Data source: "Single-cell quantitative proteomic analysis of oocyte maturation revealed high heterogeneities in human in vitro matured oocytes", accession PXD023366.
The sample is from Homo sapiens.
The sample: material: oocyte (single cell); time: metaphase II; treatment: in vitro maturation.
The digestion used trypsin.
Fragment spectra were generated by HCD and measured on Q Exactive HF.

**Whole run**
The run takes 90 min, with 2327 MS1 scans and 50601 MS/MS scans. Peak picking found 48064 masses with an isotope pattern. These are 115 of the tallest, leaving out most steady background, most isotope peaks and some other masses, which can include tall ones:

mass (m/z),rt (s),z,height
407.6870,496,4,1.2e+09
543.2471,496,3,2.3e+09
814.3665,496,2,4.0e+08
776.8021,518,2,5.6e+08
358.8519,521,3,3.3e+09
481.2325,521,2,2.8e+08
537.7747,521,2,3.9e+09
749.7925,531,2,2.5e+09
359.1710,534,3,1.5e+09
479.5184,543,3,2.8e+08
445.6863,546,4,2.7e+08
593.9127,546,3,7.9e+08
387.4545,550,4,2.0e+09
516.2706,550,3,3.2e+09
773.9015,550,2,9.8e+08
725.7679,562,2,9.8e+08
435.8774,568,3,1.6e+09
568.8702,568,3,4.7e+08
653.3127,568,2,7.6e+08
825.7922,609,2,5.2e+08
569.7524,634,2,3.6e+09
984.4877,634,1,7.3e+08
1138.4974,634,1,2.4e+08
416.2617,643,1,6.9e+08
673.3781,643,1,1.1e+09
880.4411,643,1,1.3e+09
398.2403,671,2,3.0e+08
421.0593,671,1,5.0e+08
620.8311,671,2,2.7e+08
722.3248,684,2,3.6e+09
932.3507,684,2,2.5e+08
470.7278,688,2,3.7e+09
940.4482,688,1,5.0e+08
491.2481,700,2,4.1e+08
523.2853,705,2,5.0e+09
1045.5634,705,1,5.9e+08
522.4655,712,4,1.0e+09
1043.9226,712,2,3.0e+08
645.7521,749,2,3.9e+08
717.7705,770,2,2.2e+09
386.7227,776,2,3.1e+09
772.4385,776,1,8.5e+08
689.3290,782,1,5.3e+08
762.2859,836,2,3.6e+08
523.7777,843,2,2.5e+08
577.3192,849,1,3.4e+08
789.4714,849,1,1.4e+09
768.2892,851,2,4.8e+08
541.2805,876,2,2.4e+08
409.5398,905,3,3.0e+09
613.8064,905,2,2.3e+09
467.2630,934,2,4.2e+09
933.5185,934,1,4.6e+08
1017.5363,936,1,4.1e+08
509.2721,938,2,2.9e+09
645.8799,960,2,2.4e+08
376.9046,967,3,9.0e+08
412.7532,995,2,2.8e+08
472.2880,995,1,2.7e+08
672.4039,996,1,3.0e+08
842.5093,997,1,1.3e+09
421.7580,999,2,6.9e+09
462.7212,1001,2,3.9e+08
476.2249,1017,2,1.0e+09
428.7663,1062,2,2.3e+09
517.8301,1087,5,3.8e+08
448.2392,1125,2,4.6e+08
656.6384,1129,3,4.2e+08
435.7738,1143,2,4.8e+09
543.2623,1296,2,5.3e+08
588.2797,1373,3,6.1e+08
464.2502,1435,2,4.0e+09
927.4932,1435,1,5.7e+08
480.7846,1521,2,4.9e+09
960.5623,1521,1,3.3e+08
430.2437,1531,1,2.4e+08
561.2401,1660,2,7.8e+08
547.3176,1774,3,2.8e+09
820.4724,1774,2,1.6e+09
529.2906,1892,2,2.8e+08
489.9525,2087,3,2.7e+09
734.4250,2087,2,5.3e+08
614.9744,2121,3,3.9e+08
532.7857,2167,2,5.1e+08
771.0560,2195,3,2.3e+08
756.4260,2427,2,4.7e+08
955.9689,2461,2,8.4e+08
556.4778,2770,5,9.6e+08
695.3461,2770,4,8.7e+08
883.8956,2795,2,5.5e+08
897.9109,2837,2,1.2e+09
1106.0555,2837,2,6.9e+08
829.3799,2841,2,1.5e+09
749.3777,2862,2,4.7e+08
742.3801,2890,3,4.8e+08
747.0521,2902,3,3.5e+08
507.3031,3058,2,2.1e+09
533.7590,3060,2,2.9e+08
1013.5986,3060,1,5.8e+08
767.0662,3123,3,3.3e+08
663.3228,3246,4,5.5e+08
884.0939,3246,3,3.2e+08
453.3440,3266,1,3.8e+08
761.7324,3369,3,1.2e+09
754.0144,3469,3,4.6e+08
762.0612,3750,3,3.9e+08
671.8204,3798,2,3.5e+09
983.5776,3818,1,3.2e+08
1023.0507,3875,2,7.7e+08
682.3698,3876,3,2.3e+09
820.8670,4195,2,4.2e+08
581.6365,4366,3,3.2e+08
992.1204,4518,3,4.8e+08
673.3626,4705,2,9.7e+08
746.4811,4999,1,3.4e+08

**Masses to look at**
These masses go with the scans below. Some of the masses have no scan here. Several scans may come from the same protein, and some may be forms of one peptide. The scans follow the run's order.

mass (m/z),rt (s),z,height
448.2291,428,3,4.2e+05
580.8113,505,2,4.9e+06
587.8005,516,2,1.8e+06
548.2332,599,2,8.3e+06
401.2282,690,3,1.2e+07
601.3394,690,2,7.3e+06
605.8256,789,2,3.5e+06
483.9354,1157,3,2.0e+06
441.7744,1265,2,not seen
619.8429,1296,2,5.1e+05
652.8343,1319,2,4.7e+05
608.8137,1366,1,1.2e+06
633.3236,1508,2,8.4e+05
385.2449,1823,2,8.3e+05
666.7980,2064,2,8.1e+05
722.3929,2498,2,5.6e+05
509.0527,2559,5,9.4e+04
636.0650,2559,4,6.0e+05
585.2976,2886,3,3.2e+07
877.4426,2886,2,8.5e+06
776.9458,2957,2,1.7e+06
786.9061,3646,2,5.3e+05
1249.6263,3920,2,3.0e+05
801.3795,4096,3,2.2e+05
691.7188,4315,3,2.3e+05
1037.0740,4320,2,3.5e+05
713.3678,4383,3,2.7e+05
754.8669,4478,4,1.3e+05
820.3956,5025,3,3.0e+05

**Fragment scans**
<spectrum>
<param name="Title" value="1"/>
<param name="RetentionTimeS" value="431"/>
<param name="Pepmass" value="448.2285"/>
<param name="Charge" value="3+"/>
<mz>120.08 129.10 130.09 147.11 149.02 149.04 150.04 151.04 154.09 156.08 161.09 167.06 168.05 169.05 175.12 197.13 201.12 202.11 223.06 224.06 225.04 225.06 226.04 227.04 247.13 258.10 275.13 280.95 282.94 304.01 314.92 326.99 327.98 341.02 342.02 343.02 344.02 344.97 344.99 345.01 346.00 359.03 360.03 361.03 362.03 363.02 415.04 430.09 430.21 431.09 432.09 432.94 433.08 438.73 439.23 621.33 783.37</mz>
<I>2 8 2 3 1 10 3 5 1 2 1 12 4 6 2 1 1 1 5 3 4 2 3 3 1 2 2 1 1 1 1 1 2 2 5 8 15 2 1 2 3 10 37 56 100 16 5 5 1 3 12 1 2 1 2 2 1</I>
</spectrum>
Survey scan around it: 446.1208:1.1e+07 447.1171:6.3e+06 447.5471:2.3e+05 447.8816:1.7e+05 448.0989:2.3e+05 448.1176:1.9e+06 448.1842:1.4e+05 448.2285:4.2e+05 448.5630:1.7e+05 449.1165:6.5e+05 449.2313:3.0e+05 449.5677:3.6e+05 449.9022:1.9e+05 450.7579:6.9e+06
Labelled peaks: no ion series assigned
ID: unidentified

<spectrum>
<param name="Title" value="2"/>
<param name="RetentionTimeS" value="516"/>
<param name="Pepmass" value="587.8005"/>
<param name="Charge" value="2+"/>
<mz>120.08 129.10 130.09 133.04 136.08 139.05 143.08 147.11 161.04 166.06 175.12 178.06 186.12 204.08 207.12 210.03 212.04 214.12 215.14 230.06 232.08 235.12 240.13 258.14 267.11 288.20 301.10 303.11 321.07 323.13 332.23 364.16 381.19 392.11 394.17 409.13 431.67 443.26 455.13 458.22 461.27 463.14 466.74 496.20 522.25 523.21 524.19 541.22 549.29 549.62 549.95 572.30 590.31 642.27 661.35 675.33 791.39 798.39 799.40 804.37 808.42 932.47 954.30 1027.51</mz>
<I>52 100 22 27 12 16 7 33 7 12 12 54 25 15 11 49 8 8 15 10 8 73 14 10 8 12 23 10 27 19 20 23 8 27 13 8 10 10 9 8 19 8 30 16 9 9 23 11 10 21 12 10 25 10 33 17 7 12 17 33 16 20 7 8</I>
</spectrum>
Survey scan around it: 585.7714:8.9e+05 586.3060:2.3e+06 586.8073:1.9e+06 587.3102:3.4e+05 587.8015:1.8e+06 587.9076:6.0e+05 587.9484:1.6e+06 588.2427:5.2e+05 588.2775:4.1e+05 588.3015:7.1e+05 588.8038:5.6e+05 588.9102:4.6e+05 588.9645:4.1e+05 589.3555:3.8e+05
Labelled peaks:
m/z 175.12: y1
m/z 215.14: a2
m/z 288.20: y2
m/z 458.22: y7-NH3 2+
m/z 466.74: y7 2+
m/z 522.25: y8-H2O 2+
m/z 675.33: y5
m/z 804.37: y6
m/z 932.47: y7
ID: LEKEEEEIR
How sure: 90%
Competing matches: n/a
Protein: Nucleoplasmin-2 (NPM2, Q86SE8)

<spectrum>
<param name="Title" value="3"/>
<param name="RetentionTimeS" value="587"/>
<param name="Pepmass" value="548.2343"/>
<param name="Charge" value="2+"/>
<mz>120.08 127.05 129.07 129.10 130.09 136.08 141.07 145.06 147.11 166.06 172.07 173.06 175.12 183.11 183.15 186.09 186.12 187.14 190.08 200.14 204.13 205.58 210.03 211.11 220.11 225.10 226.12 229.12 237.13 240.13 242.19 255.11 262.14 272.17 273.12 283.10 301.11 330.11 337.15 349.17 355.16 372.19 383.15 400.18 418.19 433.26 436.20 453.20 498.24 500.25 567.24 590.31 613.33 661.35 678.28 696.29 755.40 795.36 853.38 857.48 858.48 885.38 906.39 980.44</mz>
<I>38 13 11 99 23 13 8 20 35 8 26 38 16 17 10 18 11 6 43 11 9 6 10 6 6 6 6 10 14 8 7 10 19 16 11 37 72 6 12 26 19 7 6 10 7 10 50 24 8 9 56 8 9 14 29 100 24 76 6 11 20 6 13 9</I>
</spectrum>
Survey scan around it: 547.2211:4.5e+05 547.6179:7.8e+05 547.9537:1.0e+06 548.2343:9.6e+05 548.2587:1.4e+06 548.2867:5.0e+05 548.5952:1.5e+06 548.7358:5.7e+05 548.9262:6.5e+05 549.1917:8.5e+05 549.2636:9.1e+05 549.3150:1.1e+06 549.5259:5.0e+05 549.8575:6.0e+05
Labelled peaks:
m/z 129.10: y1-H2O
m/z 130.09: y1-NH3
m/z 145.06: a2
m/z 147.11: y1
m/z 173.06: b2
m/z 186.09: int GQ
m/z 211.11: int VE-H2O
m/z 229.12: int VE
m/z 262.14: y2
m/z 273.12: a3
m/z 283.10: b3-H2O
m/z 301.11: b3
m/z 349.17: y3
m/z 372.19: a4
m/z 383.15: b4-NH3
m/z 400.18: b4
m/z 418.19: y4-H2O
m/z 436.20: y4
m/z 453.20: y8-H2O 2+
m/z 567.24: y5
m/z 678.28: y6-H2O
m/z 696.29: y6
m/z 795.36: y7
m/z 906.39: y8-NH3
m/z 980.44: y9
ID: N(deam)GQVEMSSDK
How sure: 99%
Competing matches: n/a
Protein: Inactive protein-arginine deiminase type-6 (PADI6, Q6TGC4)

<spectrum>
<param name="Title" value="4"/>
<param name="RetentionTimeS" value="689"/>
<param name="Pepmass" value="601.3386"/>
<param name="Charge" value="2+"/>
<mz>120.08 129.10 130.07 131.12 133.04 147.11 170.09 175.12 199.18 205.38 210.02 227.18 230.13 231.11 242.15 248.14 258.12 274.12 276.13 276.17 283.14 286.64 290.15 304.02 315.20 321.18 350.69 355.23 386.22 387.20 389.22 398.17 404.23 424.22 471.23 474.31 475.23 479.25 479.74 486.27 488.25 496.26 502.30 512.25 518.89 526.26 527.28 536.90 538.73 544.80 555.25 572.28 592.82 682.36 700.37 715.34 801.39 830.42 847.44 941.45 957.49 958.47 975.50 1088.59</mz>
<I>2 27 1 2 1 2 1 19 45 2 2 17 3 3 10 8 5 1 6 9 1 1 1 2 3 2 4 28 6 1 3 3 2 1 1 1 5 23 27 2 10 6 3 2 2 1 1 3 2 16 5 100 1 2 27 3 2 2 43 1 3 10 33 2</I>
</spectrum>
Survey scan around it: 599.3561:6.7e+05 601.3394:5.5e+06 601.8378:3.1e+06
Labelled peaks:
m/z 120.08: F immonium
m/z 175.12: y1
m/z 199.18: a2
m/z 227.18: b2
m/z 242.15: int IQ
m/z 248.14: int QF-CO
m/z 276.13: int QF
m/z 276.17: int FK
m/z 283.14: int PGQ
m/z 286.64: y5 2+
m/z 290.15: y2
m/z 350.69: y6 2+
m/z 355.23: b3
m/z 389.22: int IQF
m/z 398.17: int PGQD
m/z 404.23: int QFK
m/z 424.22: y7 2+
m/z 474.31: a4
m/z 475.23: y4
m/z 479.25: y8-H2O 2+
m/z 479.74: y8-NH3 2+
m/z 488.25: y8 2+
m/z 502.30: b4
m/z 544.80: y9 2+
m/z 555.25: y5-NH3
m/z 572.28: y5
m/z 592.82: prec-NH3 2+
m/z 682.36: y6-H2O
m/z 700.37: y6
m/z 830.42: y7-NH3
m/z 847.44: y7
m/z 957.49: y8-H2O
m/z 958.47: y8-NH3
m/z 975.50: y8
m/z 1088.59: y9
ID: IIQFKPGQDR
How sure: 99%
Competing matches: n/a
Protein: Glucosamine-6-phosphate deaminase 2 (GNPDA2, Q8TDQ7)

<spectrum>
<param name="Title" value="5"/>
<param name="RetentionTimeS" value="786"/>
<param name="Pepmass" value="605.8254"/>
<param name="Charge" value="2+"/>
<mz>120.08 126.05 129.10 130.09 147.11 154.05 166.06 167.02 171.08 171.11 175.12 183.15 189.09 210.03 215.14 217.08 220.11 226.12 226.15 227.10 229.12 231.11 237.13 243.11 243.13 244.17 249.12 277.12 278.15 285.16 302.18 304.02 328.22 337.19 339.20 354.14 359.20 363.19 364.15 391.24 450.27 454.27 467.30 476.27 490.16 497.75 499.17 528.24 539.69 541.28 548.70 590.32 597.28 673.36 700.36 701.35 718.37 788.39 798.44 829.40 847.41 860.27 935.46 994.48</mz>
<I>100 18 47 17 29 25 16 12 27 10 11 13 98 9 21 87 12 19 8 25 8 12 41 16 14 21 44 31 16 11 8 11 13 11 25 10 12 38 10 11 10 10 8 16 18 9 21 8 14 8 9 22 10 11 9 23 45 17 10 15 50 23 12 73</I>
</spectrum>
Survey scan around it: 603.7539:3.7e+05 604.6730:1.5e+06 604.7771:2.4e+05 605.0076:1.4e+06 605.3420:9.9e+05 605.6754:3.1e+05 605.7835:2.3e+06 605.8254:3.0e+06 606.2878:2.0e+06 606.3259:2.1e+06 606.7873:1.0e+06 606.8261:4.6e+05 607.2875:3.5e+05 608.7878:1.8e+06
Labelled peaks:
m/z 171.11: b2
m/z 226.12: y2-H2O
m/z 227.10: y2-NH3
m/z 285.16: b3
m/z 339.20: y3-H2O
m/z 454.27: y4
m/z 528.24: b5
m/z 798.44: y7
ID: IGNQDTKPLQP
How sure: 90%
Competing matches: n/a
Protein: Developmental pluripotency-associated protein 3 (DPPA3, Q6W0C5)
Looks chimeric with: SEFEQNLSEK [z=2] - y1 147.11, b2 217.08, y3 363.19, b3 364.15, y4 476.27, y5 590.32, y6 718.37, y7 847.41, y8 994.48

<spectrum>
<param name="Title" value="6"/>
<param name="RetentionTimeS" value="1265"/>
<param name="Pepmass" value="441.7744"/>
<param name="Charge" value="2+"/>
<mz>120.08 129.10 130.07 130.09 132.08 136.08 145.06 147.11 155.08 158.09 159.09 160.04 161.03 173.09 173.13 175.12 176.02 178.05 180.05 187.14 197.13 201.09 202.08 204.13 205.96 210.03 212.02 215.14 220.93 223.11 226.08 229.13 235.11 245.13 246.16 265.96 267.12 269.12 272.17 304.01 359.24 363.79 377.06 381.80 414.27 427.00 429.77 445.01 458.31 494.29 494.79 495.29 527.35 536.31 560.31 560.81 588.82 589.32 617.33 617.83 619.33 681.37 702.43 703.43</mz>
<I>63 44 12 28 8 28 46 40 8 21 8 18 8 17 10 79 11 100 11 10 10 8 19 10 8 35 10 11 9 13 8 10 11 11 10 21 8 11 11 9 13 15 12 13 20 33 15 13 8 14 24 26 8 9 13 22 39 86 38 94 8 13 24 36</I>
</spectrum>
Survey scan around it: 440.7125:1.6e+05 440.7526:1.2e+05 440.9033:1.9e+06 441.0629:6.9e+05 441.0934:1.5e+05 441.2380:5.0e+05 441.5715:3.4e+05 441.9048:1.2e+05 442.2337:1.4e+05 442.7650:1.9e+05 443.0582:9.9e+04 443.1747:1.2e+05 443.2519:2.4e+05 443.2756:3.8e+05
Labelled peaks:
m/z 129.10: y1-H2O
m/z 130.09: y1-NH3
m/z 147.11: y1
m/z 226.08: b2-NH3
m/z 414.27: y4
m/z 527.35: y5
ID: NQLLPAVK
How sure: 90%
Competing matches: n/a
Protein: CCR4-NOT transcription complex subunit 10 (CNOT10, Q9H9A5)

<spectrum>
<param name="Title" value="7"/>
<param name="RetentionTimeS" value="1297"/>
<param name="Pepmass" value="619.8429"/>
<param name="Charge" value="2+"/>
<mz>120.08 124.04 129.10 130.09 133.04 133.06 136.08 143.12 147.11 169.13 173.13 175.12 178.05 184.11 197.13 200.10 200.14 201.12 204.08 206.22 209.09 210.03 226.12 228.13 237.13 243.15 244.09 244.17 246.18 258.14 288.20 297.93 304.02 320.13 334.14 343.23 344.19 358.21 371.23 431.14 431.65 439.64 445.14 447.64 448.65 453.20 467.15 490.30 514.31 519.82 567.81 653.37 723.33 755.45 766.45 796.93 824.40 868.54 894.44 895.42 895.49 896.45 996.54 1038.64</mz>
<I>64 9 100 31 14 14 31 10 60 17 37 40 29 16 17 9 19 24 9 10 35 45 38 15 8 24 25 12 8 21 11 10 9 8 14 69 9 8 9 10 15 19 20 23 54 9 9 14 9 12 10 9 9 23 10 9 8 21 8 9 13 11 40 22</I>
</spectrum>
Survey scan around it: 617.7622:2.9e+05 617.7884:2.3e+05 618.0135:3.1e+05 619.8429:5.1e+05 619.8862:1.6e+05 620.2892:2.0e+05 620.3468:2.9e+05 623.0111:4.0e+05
Labelled peaks:
m/z 120.08: F immonium
m/z 129.10: y1-H2O
m/z 130.09: y1-NH3
m/z 136.08: Y immonium
m/z 147.11: y1
m/z 226.12: b2-NH3
m/z 243.15: b2
m/z 246.18: y2
m/z 343.23: y3
m/z 344.19: b3
m/z 490.30: y4
m/z 653.37: y5
m/z 766.45: y6
m/z 895.49: y7
m/z 896.45: b7
m/z 996.54: y8
ID: NKTELYFPVK
How sure: 99%
Competing matches: n/a
Protein: Histone H2B.N (H2BN1, P0DW85)

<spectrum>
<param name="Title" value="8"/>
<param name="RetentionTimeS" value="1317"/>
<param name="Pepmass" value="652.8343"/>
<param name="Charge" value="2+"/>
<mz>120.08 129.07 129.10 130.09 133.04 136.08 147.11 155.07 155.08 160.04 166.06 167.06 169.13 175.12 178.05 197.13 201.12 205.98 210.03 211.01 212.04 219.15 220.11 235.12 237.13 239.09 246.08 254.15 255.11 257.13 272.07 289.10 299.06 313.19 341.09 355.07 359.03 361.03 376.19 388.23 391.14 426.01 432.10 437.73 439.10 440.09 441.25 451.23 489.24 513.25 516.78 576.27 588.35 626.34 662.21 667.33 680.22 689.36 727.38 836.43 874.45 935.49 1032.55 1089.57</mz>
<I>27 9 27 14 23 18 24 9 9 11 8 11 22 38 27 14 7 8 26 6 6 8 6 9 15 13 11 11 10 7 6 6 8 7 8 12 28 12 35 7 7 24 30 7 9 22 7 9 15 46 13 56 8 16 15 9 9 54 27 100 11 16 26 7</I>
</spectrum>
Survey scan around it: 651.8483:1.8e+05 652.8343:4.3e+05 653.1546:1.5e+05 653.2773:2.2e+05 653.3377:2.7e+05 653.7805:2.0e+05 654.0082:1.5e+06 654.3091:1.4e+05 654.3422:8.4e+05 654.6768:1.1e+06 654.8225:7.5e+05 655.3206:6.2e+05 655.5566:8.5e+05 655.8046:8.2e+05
Labelled peaks:
m/z 120.08: F immonium
m/z 129.07: b2
m/z 175.12: y1
m/z 254.15: int GPV
m/z 255.11: b4-H2O
m/z 451.23: b6-H2O
m/z 489.24: y4
m/z 516.78: y9 2+
m/z 576.27: y5
m/z 689.36: y6
m/z 836.43: y7
m/z 935.49: y8
m/z 1032.55: y9
m/z 1089.57: y10
ID: AGSGPVFLSGQER
How sure: 99%
Competing matches: n/a
Protein: Nucleoplasmin-2 (NPM2, Q86SE8)

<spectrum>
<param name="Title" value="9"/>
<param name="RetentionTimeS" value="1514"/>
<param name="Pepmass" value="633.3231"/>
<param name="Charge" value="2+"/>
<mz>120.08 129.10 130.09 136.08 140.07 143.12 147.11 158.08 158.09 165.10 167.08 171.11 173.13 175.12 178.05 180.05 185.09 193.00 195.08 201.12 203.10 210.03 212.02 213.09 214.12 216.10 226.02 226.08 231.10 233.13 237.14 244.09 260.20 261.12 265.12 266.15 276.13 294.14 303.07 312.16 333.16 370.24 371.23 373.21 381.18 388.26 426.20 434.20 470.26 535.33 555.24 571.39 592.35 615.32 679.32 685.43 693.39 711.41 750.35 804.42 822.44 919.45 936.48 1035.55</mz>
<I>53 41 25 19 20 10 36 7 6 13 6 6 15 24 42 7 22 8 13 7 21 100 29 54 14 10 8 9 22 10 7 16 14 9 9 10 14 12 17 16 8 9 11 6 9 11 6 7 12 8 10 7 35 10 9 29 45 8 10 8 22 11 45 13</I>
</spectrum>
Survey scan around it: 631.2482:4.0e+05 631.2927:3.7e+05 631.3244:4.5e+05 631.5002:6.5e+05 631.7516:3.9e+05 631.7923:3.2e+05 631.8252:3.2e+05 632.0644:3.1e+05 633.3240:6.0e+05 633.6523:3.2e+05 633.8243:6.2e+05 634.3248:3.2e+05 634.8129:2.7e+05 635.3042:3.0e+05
Labelled peaks:
m/z 120.08: F immonium
m/z 129.10: y1-H2O
m/z 130.09: y1-NH3
m/z 147.11: y1
m/z 173.13: int TV-CO
m/z 201.12: int TV
m/z 203.10: a2
m/z 213.09: b2-H2O
m/z 214.12: int VN
m/z 216.10: int NE-CO
m/z 226.08: int NE-H2O
m/z 231.10: b2
m/z 244.09: int NE
m/z 260.20: y2
m/z 276.13: int FQ
m/z 312.16: b3-H2O
m/z 333.16: int GFQ
m/z 370.24: y3-H2O
m/z 371.23: y3-NH3
m/z 388.26: y3
m/z 426.20: b4-H2O
m/z 434.20: int TGFQ
m/z 535.33: y4
m/z 555.24: b5-H2O
m/z 592.35: y5
m/z 693.39: y6
m/z 804.42: y7-H2O
m/z 822.44: y7
m/z 919.45: y8-NH3
m/z 936.48: y8
m/z 1035.55: y9
ID: ETVNETGFQLK
How sure: 99%
Competing matches: n/a
Protein: Sorting nexin-4 (SNX4, O95219)

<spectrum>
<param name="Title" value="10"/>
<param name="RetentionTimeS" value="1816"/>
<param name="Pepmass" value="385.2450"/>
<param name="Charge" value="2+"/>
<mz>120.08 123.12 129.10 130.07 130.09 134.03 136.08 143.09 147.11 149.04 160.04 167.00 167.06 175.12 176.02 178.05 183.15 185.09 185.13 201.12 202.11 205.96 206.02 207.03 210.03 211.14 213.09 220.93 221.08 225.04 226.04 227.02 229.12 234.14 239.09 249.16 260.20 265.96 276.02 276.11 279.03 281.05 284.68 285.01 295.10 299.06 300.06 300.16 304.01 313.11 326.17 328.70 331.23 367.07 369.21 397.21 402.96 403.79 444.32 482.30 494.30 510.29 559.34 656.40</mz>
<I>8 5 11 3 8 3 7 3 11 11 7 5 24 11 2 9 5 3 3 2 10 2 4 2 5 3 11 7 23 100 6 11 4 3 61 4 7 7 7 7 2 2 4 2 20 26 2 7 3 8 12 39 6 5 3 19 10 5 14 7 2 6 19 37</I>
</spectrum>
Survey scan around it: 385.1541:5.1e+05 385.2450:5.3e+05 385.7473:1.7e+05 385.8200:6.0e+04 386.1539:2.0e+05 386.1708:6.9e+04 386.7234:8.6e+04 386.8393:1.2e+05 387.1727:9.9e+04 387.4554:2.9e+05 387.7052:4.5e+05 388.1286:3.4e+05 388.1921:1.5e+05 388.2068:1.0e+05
Labelled peaks:
m/z 129.10: y1-H2O
m/z 130.09: y1-NH3
m/z 147.11: y1
m/z 183.15: a2
m/z 211.14: b2
m/z 260.20: y2
m/z 300.16: int DLA
m/z 326.17: b3
m/z 328.70: y6 2+
m/z 331.23: y3
m/z 397.21: int PDLA
m/z 444.32: y4
m/z 482.30: a5
m/z 510.29: b5
m/z 559.34: y5
m/z 656.40: y6
ID: LPDLALK
How sure: 99%
Competing matches: n/a
Protein: F-box/WD repeat-containing protein 12 (FBXW12, Q6X9E4)

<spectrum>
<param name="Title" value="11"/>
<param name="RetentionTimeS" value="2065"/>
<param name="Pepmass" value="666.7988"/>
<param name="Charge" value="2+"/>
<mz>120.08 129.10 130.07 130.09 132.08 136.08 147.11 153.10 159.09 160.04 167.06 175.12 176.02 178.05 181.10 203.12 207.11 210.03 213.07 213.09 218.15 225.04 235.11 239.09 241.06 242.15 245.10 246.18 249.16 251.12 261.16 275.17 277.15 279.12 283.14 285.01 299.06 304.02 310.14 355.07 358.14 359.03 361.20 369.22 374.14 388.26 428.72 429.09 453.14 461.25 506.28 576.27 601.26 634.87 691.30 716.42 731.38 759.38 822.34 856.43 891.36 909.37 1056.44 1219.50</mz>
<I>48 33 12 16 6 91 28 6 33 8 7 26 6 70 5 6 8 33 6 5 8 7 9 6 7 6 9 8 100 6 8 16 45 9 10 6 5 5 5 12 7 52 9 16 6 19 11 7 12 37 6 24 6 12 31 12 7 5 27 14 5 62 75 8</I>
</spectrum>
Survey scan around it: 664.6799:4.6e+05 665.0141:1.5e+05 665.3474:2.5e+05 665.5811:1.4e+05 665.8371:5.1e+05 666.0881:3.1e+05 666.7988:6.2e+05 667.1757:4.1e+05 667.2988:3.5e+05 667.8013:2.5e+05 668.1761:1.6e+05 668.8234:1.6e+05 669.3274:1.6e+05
Labelled peaks:
m/z 120.08: F immonium
m/z 136.08: Y immonium
m/z 175.12: y1
m/z 207.11: int FS-CO
m/z 235.11: int FS
m/z 249.16: a2
m/z 277.15: b2
m/z 461.25: y4
m/z 576.27: y5
m/z 691.30: y6
m/z 822.34: y7
m/z 891.36: y8-H2O
m/z 909.37: y8
m/z 1056.44: y9
m/z 1219.50: y10
ID: LYFSMDDGQTR
How sure: 99%
Competing matches: n/a
Protein: Growth factor receptor-bound protein 7 (GRB7, Q14451)

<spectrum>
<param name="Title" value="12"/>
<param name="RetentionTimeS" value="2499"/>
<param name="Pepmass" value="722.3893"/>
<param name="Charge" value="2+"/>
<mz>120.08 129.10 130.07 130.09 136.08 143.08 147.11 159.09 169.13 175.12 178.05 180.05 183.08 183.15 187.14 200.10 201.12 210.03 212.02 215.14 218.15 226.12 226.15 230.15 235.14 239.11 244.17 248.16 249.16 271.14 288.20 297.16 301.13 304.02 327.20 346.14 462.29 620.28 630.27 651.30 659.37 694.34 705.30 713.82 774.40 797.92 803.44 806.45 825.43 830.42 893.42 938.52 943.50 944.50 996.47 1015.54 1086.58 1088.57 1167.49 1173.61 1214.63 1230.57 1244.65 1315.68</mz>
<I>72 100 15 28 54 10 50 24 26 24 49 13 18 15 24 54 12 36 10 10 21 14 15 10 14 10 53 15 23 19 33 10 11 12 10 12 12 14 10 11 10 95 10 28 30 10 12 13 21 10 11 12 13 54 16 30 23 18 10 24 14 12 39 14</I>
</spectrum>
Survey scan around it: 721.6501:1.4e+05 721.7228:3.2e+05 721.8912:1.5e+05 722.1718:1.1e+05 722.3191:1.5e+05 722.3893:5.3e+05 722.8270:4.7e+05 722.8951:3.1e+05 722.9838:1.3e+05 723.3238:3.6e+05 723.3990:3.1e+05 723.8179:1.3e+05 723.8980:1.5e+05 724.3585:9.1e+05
Labelled peaks:
m/z 120.08: F immonium
m/z 129.10: y1-H2O
m/z 130.09: y1-NH3
m/z 147.11: y1
m/z 230.15: b2
m/z 248.16: y2
m/z 462.29: y4
m/z 825.43: y7
m/z 938.52: y8
m/z 1214.63: y10
m/z 1315.68: y11
ID: KTEFITFDLTTK
How sure: 99%
Competing matches: n/a
Protein: F-box/WD repeat-containing protein 12 (FBXW12, Q6X9E4)

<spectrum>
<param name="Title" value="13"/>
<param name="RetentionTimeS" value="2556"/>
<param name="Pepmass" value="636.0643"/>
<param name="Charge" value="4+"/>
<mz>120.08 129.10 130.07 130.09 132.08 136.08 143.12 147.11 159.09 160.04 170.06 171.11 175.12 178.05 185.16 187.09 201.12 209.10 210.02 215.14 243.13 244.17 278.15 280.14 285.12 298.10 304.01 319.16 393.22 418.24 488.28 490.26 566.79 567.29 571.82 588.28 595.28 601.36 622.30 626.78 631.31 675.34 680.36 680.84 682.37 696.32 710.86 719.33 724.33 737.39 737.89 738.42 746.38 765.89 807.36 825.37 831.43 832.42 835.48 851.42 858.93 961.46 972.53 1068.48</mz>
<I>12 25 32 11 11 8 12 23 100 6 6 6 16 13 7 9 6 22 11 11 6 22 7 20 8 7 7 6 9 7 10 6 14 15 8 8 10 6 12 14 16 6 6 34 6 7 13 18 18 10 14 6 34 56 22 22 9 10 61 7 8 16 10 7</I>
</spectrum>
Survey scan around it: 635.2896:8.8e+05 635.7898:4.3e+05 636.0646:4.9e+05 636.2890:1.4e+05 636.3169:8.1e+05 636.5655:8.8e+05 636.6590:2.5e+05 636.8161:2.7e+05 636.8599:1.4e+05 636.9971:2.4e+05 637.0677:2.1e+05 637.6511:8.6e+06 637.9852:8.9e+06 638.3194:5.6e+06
Labelled peaks:
m/z 143.12: int GL-CO
m/z 159.09: W immonium
m/z 171.11: int GL
m/z 175.12: y1
m/z 201.12: int LS
m/z 209.10: b2
m/z 215.14: int LE-CO
m/z 243.13: int LE
m/z 280.14: b3
m/z 298.10: int C(cam)H
m/z 393.22: b4
m/z 418.24: y7 2+
m/z 488.28: y4
m/z 566.79: y9 2+
m/z 567.29: a6
m/z 595.28: b6
m/z 601.36: y5
m/z 622.30: y10-H2O 2+
m/z 631.31: y10 2+
m/z 680.84: y11 2+
m/z 724.33: b7
m/z 737.39: y12 2+
m/z 737.89: y12 2+ isotope
m/z 738.42: y6
m/z 765.89: y13 2+
m/z 807.36: b8-H2O
m/z 825.37: b8
m/z 835.48: y7
m/z 858.93: y14 2+
m/z 972.53: y8
m/z 1068.48: b10
ID: AHALSDETWGLVEC(cam)HPHLALER
How sure: 99%
Competing matches: n/a
Protein: Growth factor receptor-bound protein 7 (GRB7, Q14451)

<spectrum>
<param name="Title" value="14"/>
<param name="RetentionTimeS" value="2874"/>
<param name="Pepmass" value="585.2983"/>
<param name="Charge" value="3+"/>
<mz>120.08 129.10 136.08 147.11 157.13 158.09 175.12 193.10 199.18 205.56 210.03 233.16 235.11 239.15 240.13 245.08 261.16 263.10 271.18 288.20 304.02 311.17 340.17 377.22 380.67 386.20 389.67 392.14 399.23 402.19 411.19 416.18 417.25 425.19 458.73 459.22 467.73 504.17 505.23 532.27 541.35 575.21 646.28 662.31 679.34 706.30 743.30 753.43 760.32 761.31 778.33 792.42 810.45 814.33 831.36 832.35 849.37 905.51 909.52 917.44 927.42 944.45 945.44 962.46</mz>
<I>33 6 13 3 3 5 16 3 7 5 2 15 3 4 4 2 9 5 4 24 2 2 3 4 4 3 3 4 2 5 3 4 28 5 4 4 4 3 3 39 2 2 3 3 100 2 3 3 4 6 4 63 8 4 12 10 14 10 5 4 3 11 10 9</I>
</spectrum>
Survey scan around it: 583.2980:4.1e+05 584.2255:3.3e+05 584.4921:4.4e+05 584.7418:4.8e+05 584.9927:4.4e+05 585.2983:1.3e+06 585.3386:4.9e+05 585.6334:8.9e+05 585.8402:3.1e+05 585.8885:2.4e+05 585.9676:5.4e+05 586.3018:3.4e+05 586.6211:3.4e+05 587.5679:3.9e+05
Labelled peaks:
m/z 120.08: b2-H2O 2+
m/z 136.08: Y immonium
m/z 158.09: y1-NH3
m/z 175.12: y1
m/z 233.16: int LF-CO
m/z 235.11: int FD-CO
m/z 239.15: b2-H2O
m/z 240.13: b2-NH3
m/z 245.08: int DE
m/z 261.16: int LF
m/z 263.10: int FD
m/z 271.18: y2-NH3
m/z 288.20: y2
m/z 340.17: y5 2+
m/z 380.67: b7-H2O 2+
m/z 386.20: b3
m/z 389.67: b7 2+
m/z 392.14: int FDE
m/z 399.23: y3-H2O
m/z 416.18: b8-H2O 2+
m/z 417.25: y3
m/z 425.19: b8 2+
m/z 505.23: int LFDE
m/z 532.27: y4
m/z 646.28: b6-NH3
m/z 662.31: y5-NH3
m/z 679.34: y5
m/z 760.32: b7-H2O
m/z 761.31: b7-NH3
m/z 778.33: b7
m/z 792.42: y6
m/z 831.36: b8-H2O
m/z 832.35: b8-NH3
m/z 849.37: b8
m/z 905.51: y7
m/z 944.45: b9-H2O
m/z 945.44: b9-NH3
m/z 962.46: b9
ID: QKEGYGDALLFDELR
How sure: 99%
Competing matches: n/a
Protein: Inactive protein-arginine deiminase type-6 (PADI6, Q6TGC4)

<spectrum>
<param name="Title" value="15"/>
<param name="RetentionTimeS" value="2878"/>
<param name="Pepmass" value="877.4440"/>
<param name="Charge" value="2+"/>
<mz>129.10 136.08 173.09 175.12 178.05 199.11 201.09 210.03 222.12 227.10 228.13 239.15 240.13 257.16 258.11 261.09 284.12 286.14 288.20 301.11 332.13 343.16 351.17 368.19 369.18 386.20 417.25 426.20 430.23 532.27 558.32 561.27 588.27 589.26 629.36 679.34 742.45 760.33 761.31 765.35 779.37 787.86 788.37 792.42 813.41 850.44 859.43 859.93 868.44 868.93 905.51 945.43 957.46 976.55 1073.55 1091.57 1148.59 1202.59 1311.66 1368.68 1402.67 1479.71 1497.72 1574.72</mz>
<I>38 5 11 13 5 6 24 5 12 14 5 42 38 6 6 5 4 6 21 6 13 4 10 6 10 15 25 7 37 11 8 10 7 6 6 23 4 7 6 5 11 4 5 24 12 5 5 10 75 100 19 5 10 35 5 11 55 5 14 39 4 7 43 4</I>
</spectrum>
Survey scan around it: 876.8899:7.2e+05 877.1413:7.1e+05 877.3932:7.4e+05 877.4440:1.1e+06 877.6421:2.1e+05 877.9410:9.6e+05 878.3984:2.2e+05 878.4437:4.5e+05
The same neutral mass as scan 14, in a different charge state and at about the same time. The peaks in common include scan 14's b3, y1, y2, y3, y4, y5, y6 and y7.
Labelled peaks:
m/z 136.08: Y immonium
m/z 175.12: y1
m/z 239.15: b2-H2O
m/z 240.13: b2-NH3
m/z 257.16: b2
m/z 288.20: y2
m/z 368.19: b3-H2O
m/z 369.18: b3-NH3
m/z 386.20: b3
m/z 417.25: y3
m/z 426.20: b4-NH3
m/z 532.27: y4
m/z 588.27: b5-H2O
m/z 589.26: b5-NH3
m/z 679.34: y5
m/z 760.33: b7-H2O
m/z 761.31: b7-NH3
m/z 792.42: y6
m/z 813.41: y14 2+
m/z 868.44: prec-H2O 2+
m/z 868.93: prec-NH3 2+
m/z 905.51: y7
m/z 945.43: b9-NH3
m/z 976.55: y8
m/z 1073.55: y9-H2O
m/z 1091.57: y9
m/z 1148.59: y10
m/z 1311.66: y11
m/z 1368.68: y12
m/z 1479.71: y13-H2O
m/z 1497.72: y13
ID: QKEGYGDALLFDELR
How sure: 99%
Competing matches: n/a
Protein: Inactive protein-arginine deiminase type-6 (PADI6, Q6TGC4)

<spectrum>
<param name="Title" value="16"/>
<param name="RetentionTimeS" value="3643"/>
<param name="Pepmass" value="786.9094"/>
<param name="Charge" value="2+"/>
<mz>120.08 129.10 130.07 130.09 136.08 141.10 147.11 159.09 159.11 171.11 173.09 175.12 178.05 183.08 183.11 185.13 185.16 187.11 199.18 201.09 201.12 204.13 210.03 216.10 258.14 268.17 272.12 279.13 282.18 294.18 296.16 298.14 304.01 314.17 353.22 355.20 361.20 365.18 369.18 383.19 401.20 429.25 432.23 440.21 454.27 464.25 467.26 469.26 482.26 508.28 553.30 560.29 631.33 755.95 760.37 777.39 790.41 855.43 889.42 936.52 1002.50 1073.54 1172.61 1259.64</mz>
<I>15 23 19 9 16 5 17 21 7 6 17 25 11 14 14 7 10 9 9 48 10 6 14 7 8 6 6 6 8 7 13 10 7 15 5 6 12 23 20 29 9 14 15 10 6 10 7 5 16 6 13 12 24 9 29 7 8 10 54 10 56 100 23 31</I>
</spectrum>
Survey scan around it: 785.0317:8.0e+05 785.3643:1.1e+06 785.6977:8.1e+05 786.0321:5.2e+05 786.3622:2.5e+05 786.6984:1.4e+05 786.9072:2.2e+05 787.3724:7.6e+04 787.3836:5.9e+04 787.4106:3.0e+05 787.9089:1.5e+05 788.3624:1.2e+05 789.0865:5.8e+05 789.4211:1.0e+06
Labelled peaks:
m/z 159.09: W immonium
m/z 159.11: int SV-CO
m/z 171.11: int VA
m/z 173.09: a2
m/z 175.12: y1
m/z 183.08: b2-H2O
m/z 183.11: int LS-H2O
m/z 185.13: int AL
m/z 187.11: int SV
m/z 201.09: b2
m/z 201.12: int LS
m/z 258.14: int SVA
m/z 296.16: b3-H2O
m/z 314.17: b3
m/z 361.20: y2
m/z 383.19: b4-H2O
m/z 401.20: b4
m/z 432.23: y3
m/z 482.26: b5-H2O
m/z 553.30: b6-H2O
m/z 560.29: y4
m/z 631.33: y5
m/z 760.37: y6
m/z 889.42: y7
m/z 1002.50: y8
m/z 1073.54: y9
m/z 1172.61: y10
m/z 1259.64: y11
ID: EALSVALEEAQAWR
How sure: 99%
Competing matches: n/a
Protein: Growth factor receptor-bound protein 7 (GRB7, Q14451)

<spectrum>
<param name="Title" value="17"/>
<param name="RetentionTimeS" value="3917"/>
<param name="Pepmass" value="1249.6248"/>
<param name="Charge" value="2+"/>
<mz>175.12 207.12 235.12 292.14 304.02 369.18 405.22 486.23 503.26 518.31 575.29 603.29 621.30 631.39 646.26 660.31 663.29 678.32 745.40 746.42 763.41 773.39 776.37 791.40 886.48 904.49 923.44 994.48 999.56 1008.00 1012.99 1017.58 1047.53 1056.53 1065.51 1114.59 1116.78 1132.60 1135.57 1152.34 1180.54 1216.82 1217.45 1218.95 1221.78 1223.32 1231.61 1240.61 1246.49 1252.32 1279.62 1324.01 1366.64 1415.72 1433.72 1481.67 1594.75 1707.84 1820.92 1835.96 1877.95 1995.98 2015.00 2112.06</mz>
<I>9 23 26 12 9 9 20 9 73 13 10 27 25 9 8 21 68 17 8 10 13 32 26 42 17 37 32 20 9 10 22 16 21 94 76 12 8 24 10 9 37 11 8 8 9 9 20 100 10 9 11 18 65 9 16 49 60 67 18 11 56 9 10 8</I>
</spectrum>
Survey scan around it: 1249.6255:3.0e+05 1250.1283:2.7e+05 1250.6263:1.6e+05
Labelled peaks:
m/z 175.12: y1
m/z 207.12: int PH-CO
m/z 235.12: int PH
m/z 292.14: int PHG
m/z 369.18: b4-H2O
m/z 405.22: int PHGI
m/z 486.23: y5-NH3
m/z 503.26: y5
m/z 518.31: int PHGII
m/z 603.29: b6-H2O
m/z 621.30: b6
m/z 631.39: int PHGIIL
m/z 646.26: y6-NH3
m/z 660.31: b7-H2O
m/z 663.29: y6
m/z 678.32: b7
m/z 763.41: a8
m/z 773.39: b8-H2O
m/z 776.37: y7
m/z 791.40: b8
m/z 886.48: b9-H2O
m/z 904.49: b9
m/z 923.44: y8
m/z 994.48: y9
m/z 999.56: b10-H2O
m/z 1008.00: y19 2+
m/z 1017.58: b10
m/z 1047.53: y20-H2O 2+
m/z 1056.53: y20 2+
m/z 1065.51: y10
m/z 1114.59: b11-H2O
m/z 1132.60: b11
m/z 1135.57: y22 2+
m/z 1180.54: y11
m/z 1240.61: prec-H2O 2+
m/z 1279.62: y12
m/z 1366.64: y13
m/z 1415.72: b14-H2O
m/z 1433.72: b14
m/z 1481.67: y14
m/z 1594.75: y15
m/z 1707.84: y16
m/z 1820.92: y17
m/z 1835.96: b18
m/z 1877.95: y18
m/z 1995.98: b19
m/z 2015.00: y19
m/z 2112.06: y20
ID: EVGTPHGIILDSVDAAFIC(cam)PGSSR
How sure: 99%
Competing matches: n/a
Protein: Hemopexin (HPX, P02790)

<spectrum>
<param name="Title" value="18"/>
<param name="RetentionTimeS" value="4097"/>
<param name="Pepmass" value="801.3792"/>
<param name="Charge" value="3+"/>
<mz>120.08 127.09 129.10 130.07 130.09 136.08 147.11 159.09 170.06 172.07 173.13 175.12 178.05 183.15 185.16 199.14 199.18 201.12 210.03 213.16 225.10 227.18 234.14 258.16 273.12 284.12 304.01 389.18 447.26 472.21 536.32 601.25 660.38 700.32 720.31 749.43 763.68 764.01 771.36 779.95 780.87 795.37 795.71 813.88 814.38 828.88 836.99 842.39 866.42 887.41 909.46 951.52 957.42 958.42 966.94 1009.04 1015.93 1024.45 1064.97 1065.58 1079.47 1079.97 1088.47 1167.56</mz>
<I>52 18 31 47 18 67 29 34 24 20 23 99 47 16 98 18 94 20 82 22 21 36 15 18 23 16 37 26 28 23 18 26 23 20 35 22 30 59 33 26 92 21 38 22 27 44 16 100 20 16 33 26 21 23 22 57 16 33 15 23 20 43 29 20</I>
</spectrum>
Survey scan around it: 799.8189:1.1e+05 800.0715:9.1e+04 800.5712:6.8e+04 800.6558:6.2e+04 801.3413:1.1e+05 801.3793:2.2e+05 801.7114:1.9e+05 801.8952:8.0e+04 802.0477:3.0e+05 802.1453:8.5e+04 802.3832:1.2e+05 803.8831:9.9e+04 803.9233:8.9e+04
Labelled peaks: no ion series assigned
ID: unassigned

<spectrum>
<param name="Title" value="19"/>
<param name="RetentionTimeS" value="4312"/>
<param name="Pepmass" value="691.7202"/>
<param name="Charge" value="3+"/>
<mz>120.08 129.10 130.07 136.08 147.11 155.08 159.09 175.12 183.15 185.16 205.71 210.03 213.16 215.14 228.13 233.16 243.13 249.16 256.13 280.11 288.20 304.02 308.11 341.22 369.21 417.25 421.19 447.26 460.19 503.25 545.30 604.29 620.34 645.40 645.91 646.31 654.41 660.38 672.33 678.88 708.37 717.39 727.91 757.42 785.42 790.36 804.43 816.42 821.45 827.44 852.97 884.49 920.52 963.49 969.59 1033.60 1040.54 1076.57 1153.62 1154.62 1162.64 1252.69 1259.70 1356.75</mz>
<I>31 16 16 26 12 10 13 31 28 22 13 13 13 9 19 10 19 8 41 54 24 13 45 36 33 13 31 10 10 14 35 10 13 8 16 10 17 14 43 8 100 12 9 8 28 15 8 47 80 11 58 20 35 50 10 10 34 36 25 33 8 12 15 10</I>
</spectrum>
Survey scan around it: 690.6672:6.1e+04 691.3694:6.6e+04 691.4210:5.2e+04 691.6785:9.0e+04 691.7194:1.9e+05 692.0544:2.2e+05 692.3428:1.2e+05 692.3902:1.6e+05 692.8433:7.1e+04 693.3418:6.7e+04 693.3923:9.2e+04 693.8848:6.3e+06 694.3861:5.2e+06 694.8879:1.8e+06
Labelled peaks:
m/z 136.08: Y immonium
m/z 155.08: int GP
m/z 175.12: y1
m/z 185.16: int IV-CO
m/z 213.16: int IV
m/z 215.14: int EI-CO
m/z 228.13: a3
m/z 243.13: int EI
m/z 256.13: b3
m/z 288.20: y2
m/z 341.22: a4
m/z 369.21: b4
m/z 417.25: y3
m/z 545.30: y4
m/z 620.34: b7
m/z 678.88: y11 2+
m/z 708.37: y5
m/z 717.39: b8
m/z 821.45: y6
m/z 852.97: y15 2+
m/z 920.52: y7
m/z 1033.60: y8
m/z 1040.54: b11
m/z 1153.62: b12
m/z 1154.62: b12 isotope
m/z 1162.64: y9
m/z 1252.69: b13
m/z 1259.70: y10
m/z 1356.75: y11
ID: TGPLPPGPPPEIVIYQELR
How sure: 99%
Competing matches: n/a
Protein: Prostaglandin reductase 1 (PTGR1, Q14914)

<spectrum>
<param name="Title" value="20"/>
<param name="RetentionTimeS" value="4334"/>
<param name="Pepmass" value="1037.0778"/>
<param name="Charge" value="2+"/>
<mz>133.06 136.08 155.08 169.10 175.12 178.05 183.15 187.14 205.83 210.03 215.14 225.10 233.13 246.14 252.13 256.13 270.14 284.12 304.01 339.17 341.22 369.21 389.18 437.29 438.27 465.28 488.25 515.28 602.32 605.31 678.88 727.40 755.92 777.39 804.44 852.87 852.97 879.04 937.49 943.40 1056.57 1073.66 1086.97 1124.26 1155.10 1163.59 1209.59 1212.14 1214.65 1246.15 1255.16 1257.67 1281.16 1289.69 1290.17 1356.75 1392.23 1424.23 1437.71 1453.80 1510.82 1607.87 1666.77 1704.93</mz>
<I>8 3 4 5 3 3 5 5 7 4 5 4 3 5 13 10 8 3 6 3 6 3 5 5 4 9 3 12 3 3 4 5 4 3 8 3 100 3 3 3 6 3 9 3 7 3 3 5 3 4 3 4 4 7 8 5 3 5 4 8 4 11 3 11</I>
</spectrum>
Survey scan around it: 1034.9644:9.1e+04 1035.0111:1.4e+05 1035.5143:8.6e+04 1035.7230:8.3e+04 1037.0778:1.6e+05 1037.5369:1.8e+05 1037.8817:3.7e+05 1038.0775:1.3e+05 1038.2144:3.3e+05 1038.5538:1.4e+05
The same neutral mass as scan 19, in a different charge state and at about the same time. Recurring here: scan 19's b3, b4, y1, y11, y11 2+ and y15 2+.
Labelled peaks:
m/z 136.08: Y immonium
m/z 155.08: int GP
m/z 175.12: y1
m/z 252.13: int PPG
m/z 256.13: b3
m/z 341.22: a4
m/z 369.21: b4
m/z 678.88: y11 2+
m/z 727.40: y12 2+
m/z 755.92: y13 2+
m/z 804.44: y14 2+
m/z 852.97: y15 2+
m/z 1356.75: y11
m/z 1453.80: y12
m/z 1510.82: y13
m/z 1607.87: y14
m/z 1704.93: y15
ID: TGPLPPGPPPEIVIYQELR
How sure: 90%
Competing matches: n/a
Protein: Prostaglandin reductase 1 (PTGR1, Q14914)

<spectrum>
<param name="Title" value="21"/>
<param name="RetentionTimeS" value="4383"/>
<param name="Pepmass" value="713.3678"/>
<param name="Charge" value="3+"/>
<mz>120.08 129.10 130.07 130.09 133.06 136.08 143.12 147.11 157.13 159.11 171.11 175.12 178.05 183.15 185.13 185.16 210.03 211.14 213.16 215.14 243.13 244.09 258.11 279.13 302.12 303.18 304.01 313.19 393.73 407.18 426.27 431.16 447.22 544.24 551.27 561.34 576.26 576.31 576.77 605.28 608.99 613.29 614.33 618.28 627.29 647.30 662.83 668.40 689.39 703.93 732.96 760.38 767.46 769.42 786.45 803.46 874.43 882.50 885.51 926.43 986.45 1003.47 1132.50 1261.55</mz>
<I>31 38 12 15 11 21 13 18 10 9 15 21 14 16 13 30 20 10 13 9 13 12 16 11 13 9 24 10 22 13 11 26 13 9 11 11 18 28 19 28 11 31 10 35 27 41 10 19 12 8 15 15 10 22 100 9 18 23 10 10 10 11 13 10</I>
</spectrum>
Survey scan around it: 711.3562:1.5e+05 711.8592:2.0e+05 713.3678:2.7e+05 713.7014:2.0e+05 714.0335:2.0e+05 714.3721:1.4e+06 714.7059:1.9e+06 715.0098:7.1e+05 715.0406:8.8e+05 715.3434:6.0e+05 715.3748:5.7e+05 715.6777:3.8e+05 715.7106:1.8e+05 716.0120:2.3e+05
Labelled peaks:
m/z 120.08: F immonium
m/z 157.13: a2
m/z 175.12: y1
m/z 185.13: b2
m/z 313.19: b3
m/z 393.73: y7 2+
m/z 576.31: y5
m/z 689.39: y6
m/z 769.42: y7-NH3
m/z 786.45: y7
m/z 885.51: y8
m/z 926.43: b8
ID: IAQFLSDIPETVPLSTVNR and a calcium ion in place of two protons (+37.947 Da), position not fixed by the fragments
How sure: 40%
Competing matches: n/a
Protein: 3-ketoacyl-CoA thiolase, peroxisomal (ACAA1, P09110), if the peptide is right

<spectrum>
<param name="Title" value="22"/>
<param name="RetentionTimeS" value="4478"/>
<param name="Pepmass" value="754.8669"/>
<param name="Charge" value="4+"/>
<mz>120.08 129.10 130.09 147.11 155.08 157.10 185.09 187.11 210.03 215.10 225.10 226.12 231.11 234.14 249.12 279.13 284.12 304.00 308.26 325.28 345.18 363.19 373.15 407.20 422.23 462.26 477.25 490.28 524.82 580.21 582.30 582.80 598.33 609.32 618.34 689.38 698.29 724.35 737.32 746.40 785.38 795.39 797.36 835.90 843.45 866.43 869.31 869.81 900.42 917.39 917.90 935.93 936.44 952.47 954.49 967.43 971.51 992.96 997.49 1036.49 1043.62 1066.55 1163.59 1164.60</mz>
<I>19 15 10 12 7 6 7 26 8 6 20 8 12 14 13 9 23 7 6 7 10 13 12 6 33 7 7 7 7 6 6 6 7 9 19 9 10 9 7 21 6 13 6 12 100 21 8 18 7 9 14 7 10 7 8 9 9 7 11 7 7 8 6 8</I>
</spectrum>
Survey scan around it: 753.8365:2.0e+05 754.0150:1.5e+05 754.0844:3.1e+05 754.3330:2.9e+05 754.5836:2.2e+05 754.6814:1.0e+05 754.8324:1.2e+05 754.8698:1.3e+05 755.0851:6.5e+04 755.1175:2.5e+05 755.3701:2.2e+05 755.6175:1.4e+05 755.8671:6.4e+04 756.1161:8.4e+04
Labelled peaks:
m/z 187.11: a2
m/z 215.10: b2
m/z 226.12: int PGA
m/z 422.23: y9 2+
m/z 490.28: y4
m/z 598.33: b5
m/z 618.34: y6
m/z 689.38: y7
m/z 746.40: y8
m/z 843.45: y9
m/z 917.39: b16 2+
m/z 917.90: b16 2+ isotope
m/z 954.49: y10-NH3
m/z 967.43: y19-H2O 2+
m/z 971.51: y10
ID: DVNLRPEQLGDIC(cam)VGNVLQPGAGAIMAR with an iron(III) ion in place of three protons (+52.911 Da) (unlocalised)
How sure: 40%
Competing matches: n/a
Protein: 3-ketoacyl-CoA thiolase, peroxisomal (ACAA1, P09110), if the peptide is right

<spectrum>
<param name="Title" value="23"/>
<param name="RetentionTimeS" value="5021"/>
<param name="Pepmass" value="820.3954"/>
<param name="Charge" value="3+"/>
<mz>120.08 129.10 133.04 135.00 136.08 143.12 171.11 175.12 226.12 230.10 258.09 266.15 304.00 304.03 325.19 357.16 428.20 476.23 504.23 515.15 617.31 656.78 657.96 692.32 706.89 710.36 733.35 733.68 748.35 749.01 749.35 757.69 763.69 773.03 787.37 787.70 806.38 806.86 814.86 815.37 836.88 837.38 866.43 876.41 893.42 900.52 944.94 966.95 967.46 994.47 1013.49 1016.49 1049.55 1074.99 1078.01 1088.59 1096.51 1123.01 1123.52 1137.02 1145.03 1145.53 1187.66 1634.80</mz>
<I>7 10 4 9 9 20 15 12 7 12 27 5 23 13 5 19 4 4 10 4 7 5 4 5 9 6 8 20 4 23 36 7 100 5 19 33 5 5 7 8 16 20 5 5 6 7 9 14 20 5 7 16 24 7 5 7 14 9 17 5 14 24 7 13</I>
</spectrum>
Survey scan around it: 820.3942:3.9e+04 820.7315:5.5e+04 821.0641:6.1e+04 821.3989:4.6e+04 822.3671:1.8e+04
Labelled peaks:
m/z 120.08: F immonium
m/z 133.04: C(cam) immonium
m/z 136.08: Y immonium
m/z 143.12: a2
m/z 171.11: b2
m/z 175.12: y1
m/z 325.19: int QVP
m/z 357.16: int PC(cam)V
m/z 428.20: b4
m/z 504.23: int PC(cam)VF
m/z 617.31: int PC(cam)VFI
m/z 710.36: y5
m/z 763.69: y18 3+
m/z 787.37: y19 3+
m/z 787.70: y19 3+ isotope
m/z 836.88: y13 2+
m/z 837.38: y13 2+ isotope
m/z 893.42: y14 2+
m/z 966.95: y15 2+
m/z 1016.49: y16 2+
m/z 1096.51: y17 2+
m/z 1145.03: y18 2+
m/z 1145.53: y18 2+ isotope
ID: VAPC(cam)VFIPC(cam)TQVPLEVYLC(cam)R with a potassium ion in place of a proton (+37.956 Da); the site is not settled
How sure: 40%
Competing matches: n/a
Protein: Inactive protein-arginine deiminase type-6 (PADI6, Q6TGC4), if the peptide is right

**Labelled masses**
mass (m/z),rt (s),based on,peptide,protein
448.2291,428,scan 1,unlabelled,-
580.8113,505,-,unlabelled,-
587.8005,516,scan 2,LEKEEEEIR,NPM2
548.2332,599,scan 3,N(deam)GQVEMSSDK,PADI6
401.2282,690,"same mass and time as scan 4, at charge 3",IIQFKPGQDR,GNPDA2
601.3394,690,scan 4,IIQFKPGQDR,GNPDA2
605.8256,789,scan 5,IGNQDTKPLQP,DPPA3
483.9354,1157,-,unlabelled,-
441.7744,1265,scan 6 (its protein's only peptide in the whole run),NQLLPAVK,CNOT10 (rests on one peptide)
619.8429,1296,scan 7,NKTELYFPVK,H2BN1
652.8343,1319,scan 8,AGSGPVFLSGQER,NPM2
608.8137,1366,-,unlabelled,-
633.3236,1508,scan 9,ETVNETGFQLK,SNX4
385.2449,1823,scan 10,LPDLALK,FBXW12
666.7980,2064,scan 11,LYFSMDDGQTR,GRB7
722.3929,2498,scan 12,KTEFITFDLTTK,FBXW12
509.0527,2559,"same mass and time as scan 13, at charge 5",AHALSDETWGLVEC(cam)HPHLALER,GRB7
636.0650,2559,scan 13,AHALSDETWGLVEC(cam)HPHLALER,GRB7
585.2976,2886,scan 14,QKEGYGDALLFDELR,PADI6
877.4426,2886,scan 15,QKEGYGDALLFDELR,PADI6
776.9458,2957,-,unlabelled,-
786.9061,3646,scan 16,EALSVALEEAQAWR,GRB7
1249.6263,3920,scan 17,EVGTPHGIILDSVDAAFIC(cam)PGSSR,HPX
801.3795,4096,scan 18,unlabelled,-
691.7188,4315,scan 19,TGPLPPGPPPEIVIYQELR,PTGR1
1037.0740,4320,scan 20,TGPLPPGPPPEIVIYQELR,PTGR1
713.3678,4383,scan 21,"IAQFLSDIPETVPLSTVNR and a calcium ion in place of two protons (+37.947 Da), position not fixed by the fragments (only a guess)","ACAA1, if the peptide is right"
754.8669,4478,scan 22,"DVNLRPEQLGDIC(cam)VGNVLQPGAGAIMAR and an iron(III) ion in place of three protons (+52.911 Da), position not fixed by the fragments (only a guess)","ACAA1, if the peptide is right"
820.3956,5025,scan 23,VAPC(cam)VFIPC(cam)TQVPLEVYLC(cam)R with a potassium ion in place of a proton (+37.956 Da); the site is not settled (only a guess),"PADI6, if the peptide is right"

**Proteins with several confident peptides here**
- Scans 2 and 8: 2 peptides of Nucleoplasmin-2 (NPM2, Q86SE8). These scans cover residues 108-120 and 181-189 of its 214 residues.
- Scans 3, 14 and 15: 2 peptides of Inactive protein-arginine deiminase type-6 (PADI6, Q6TGC4). These scans cover residues 133-142 and 518-532 of its 694 residues. Scan 23 may belong here too.
- Scans 10 and 12: 2 peptides of F-box/WD repeat-containing protein 12 (FBXW12, Q6X9E4). These scans cover residues 5-11 and 308-319 of its 464 residues.
- Scans 11, 13 and 16: 3 peptides of Growth factor receptor-bound protein 7 (GRB7, Q14451). These scans cover residues 135-156, 390-403 and 491-501 of its 532 residues.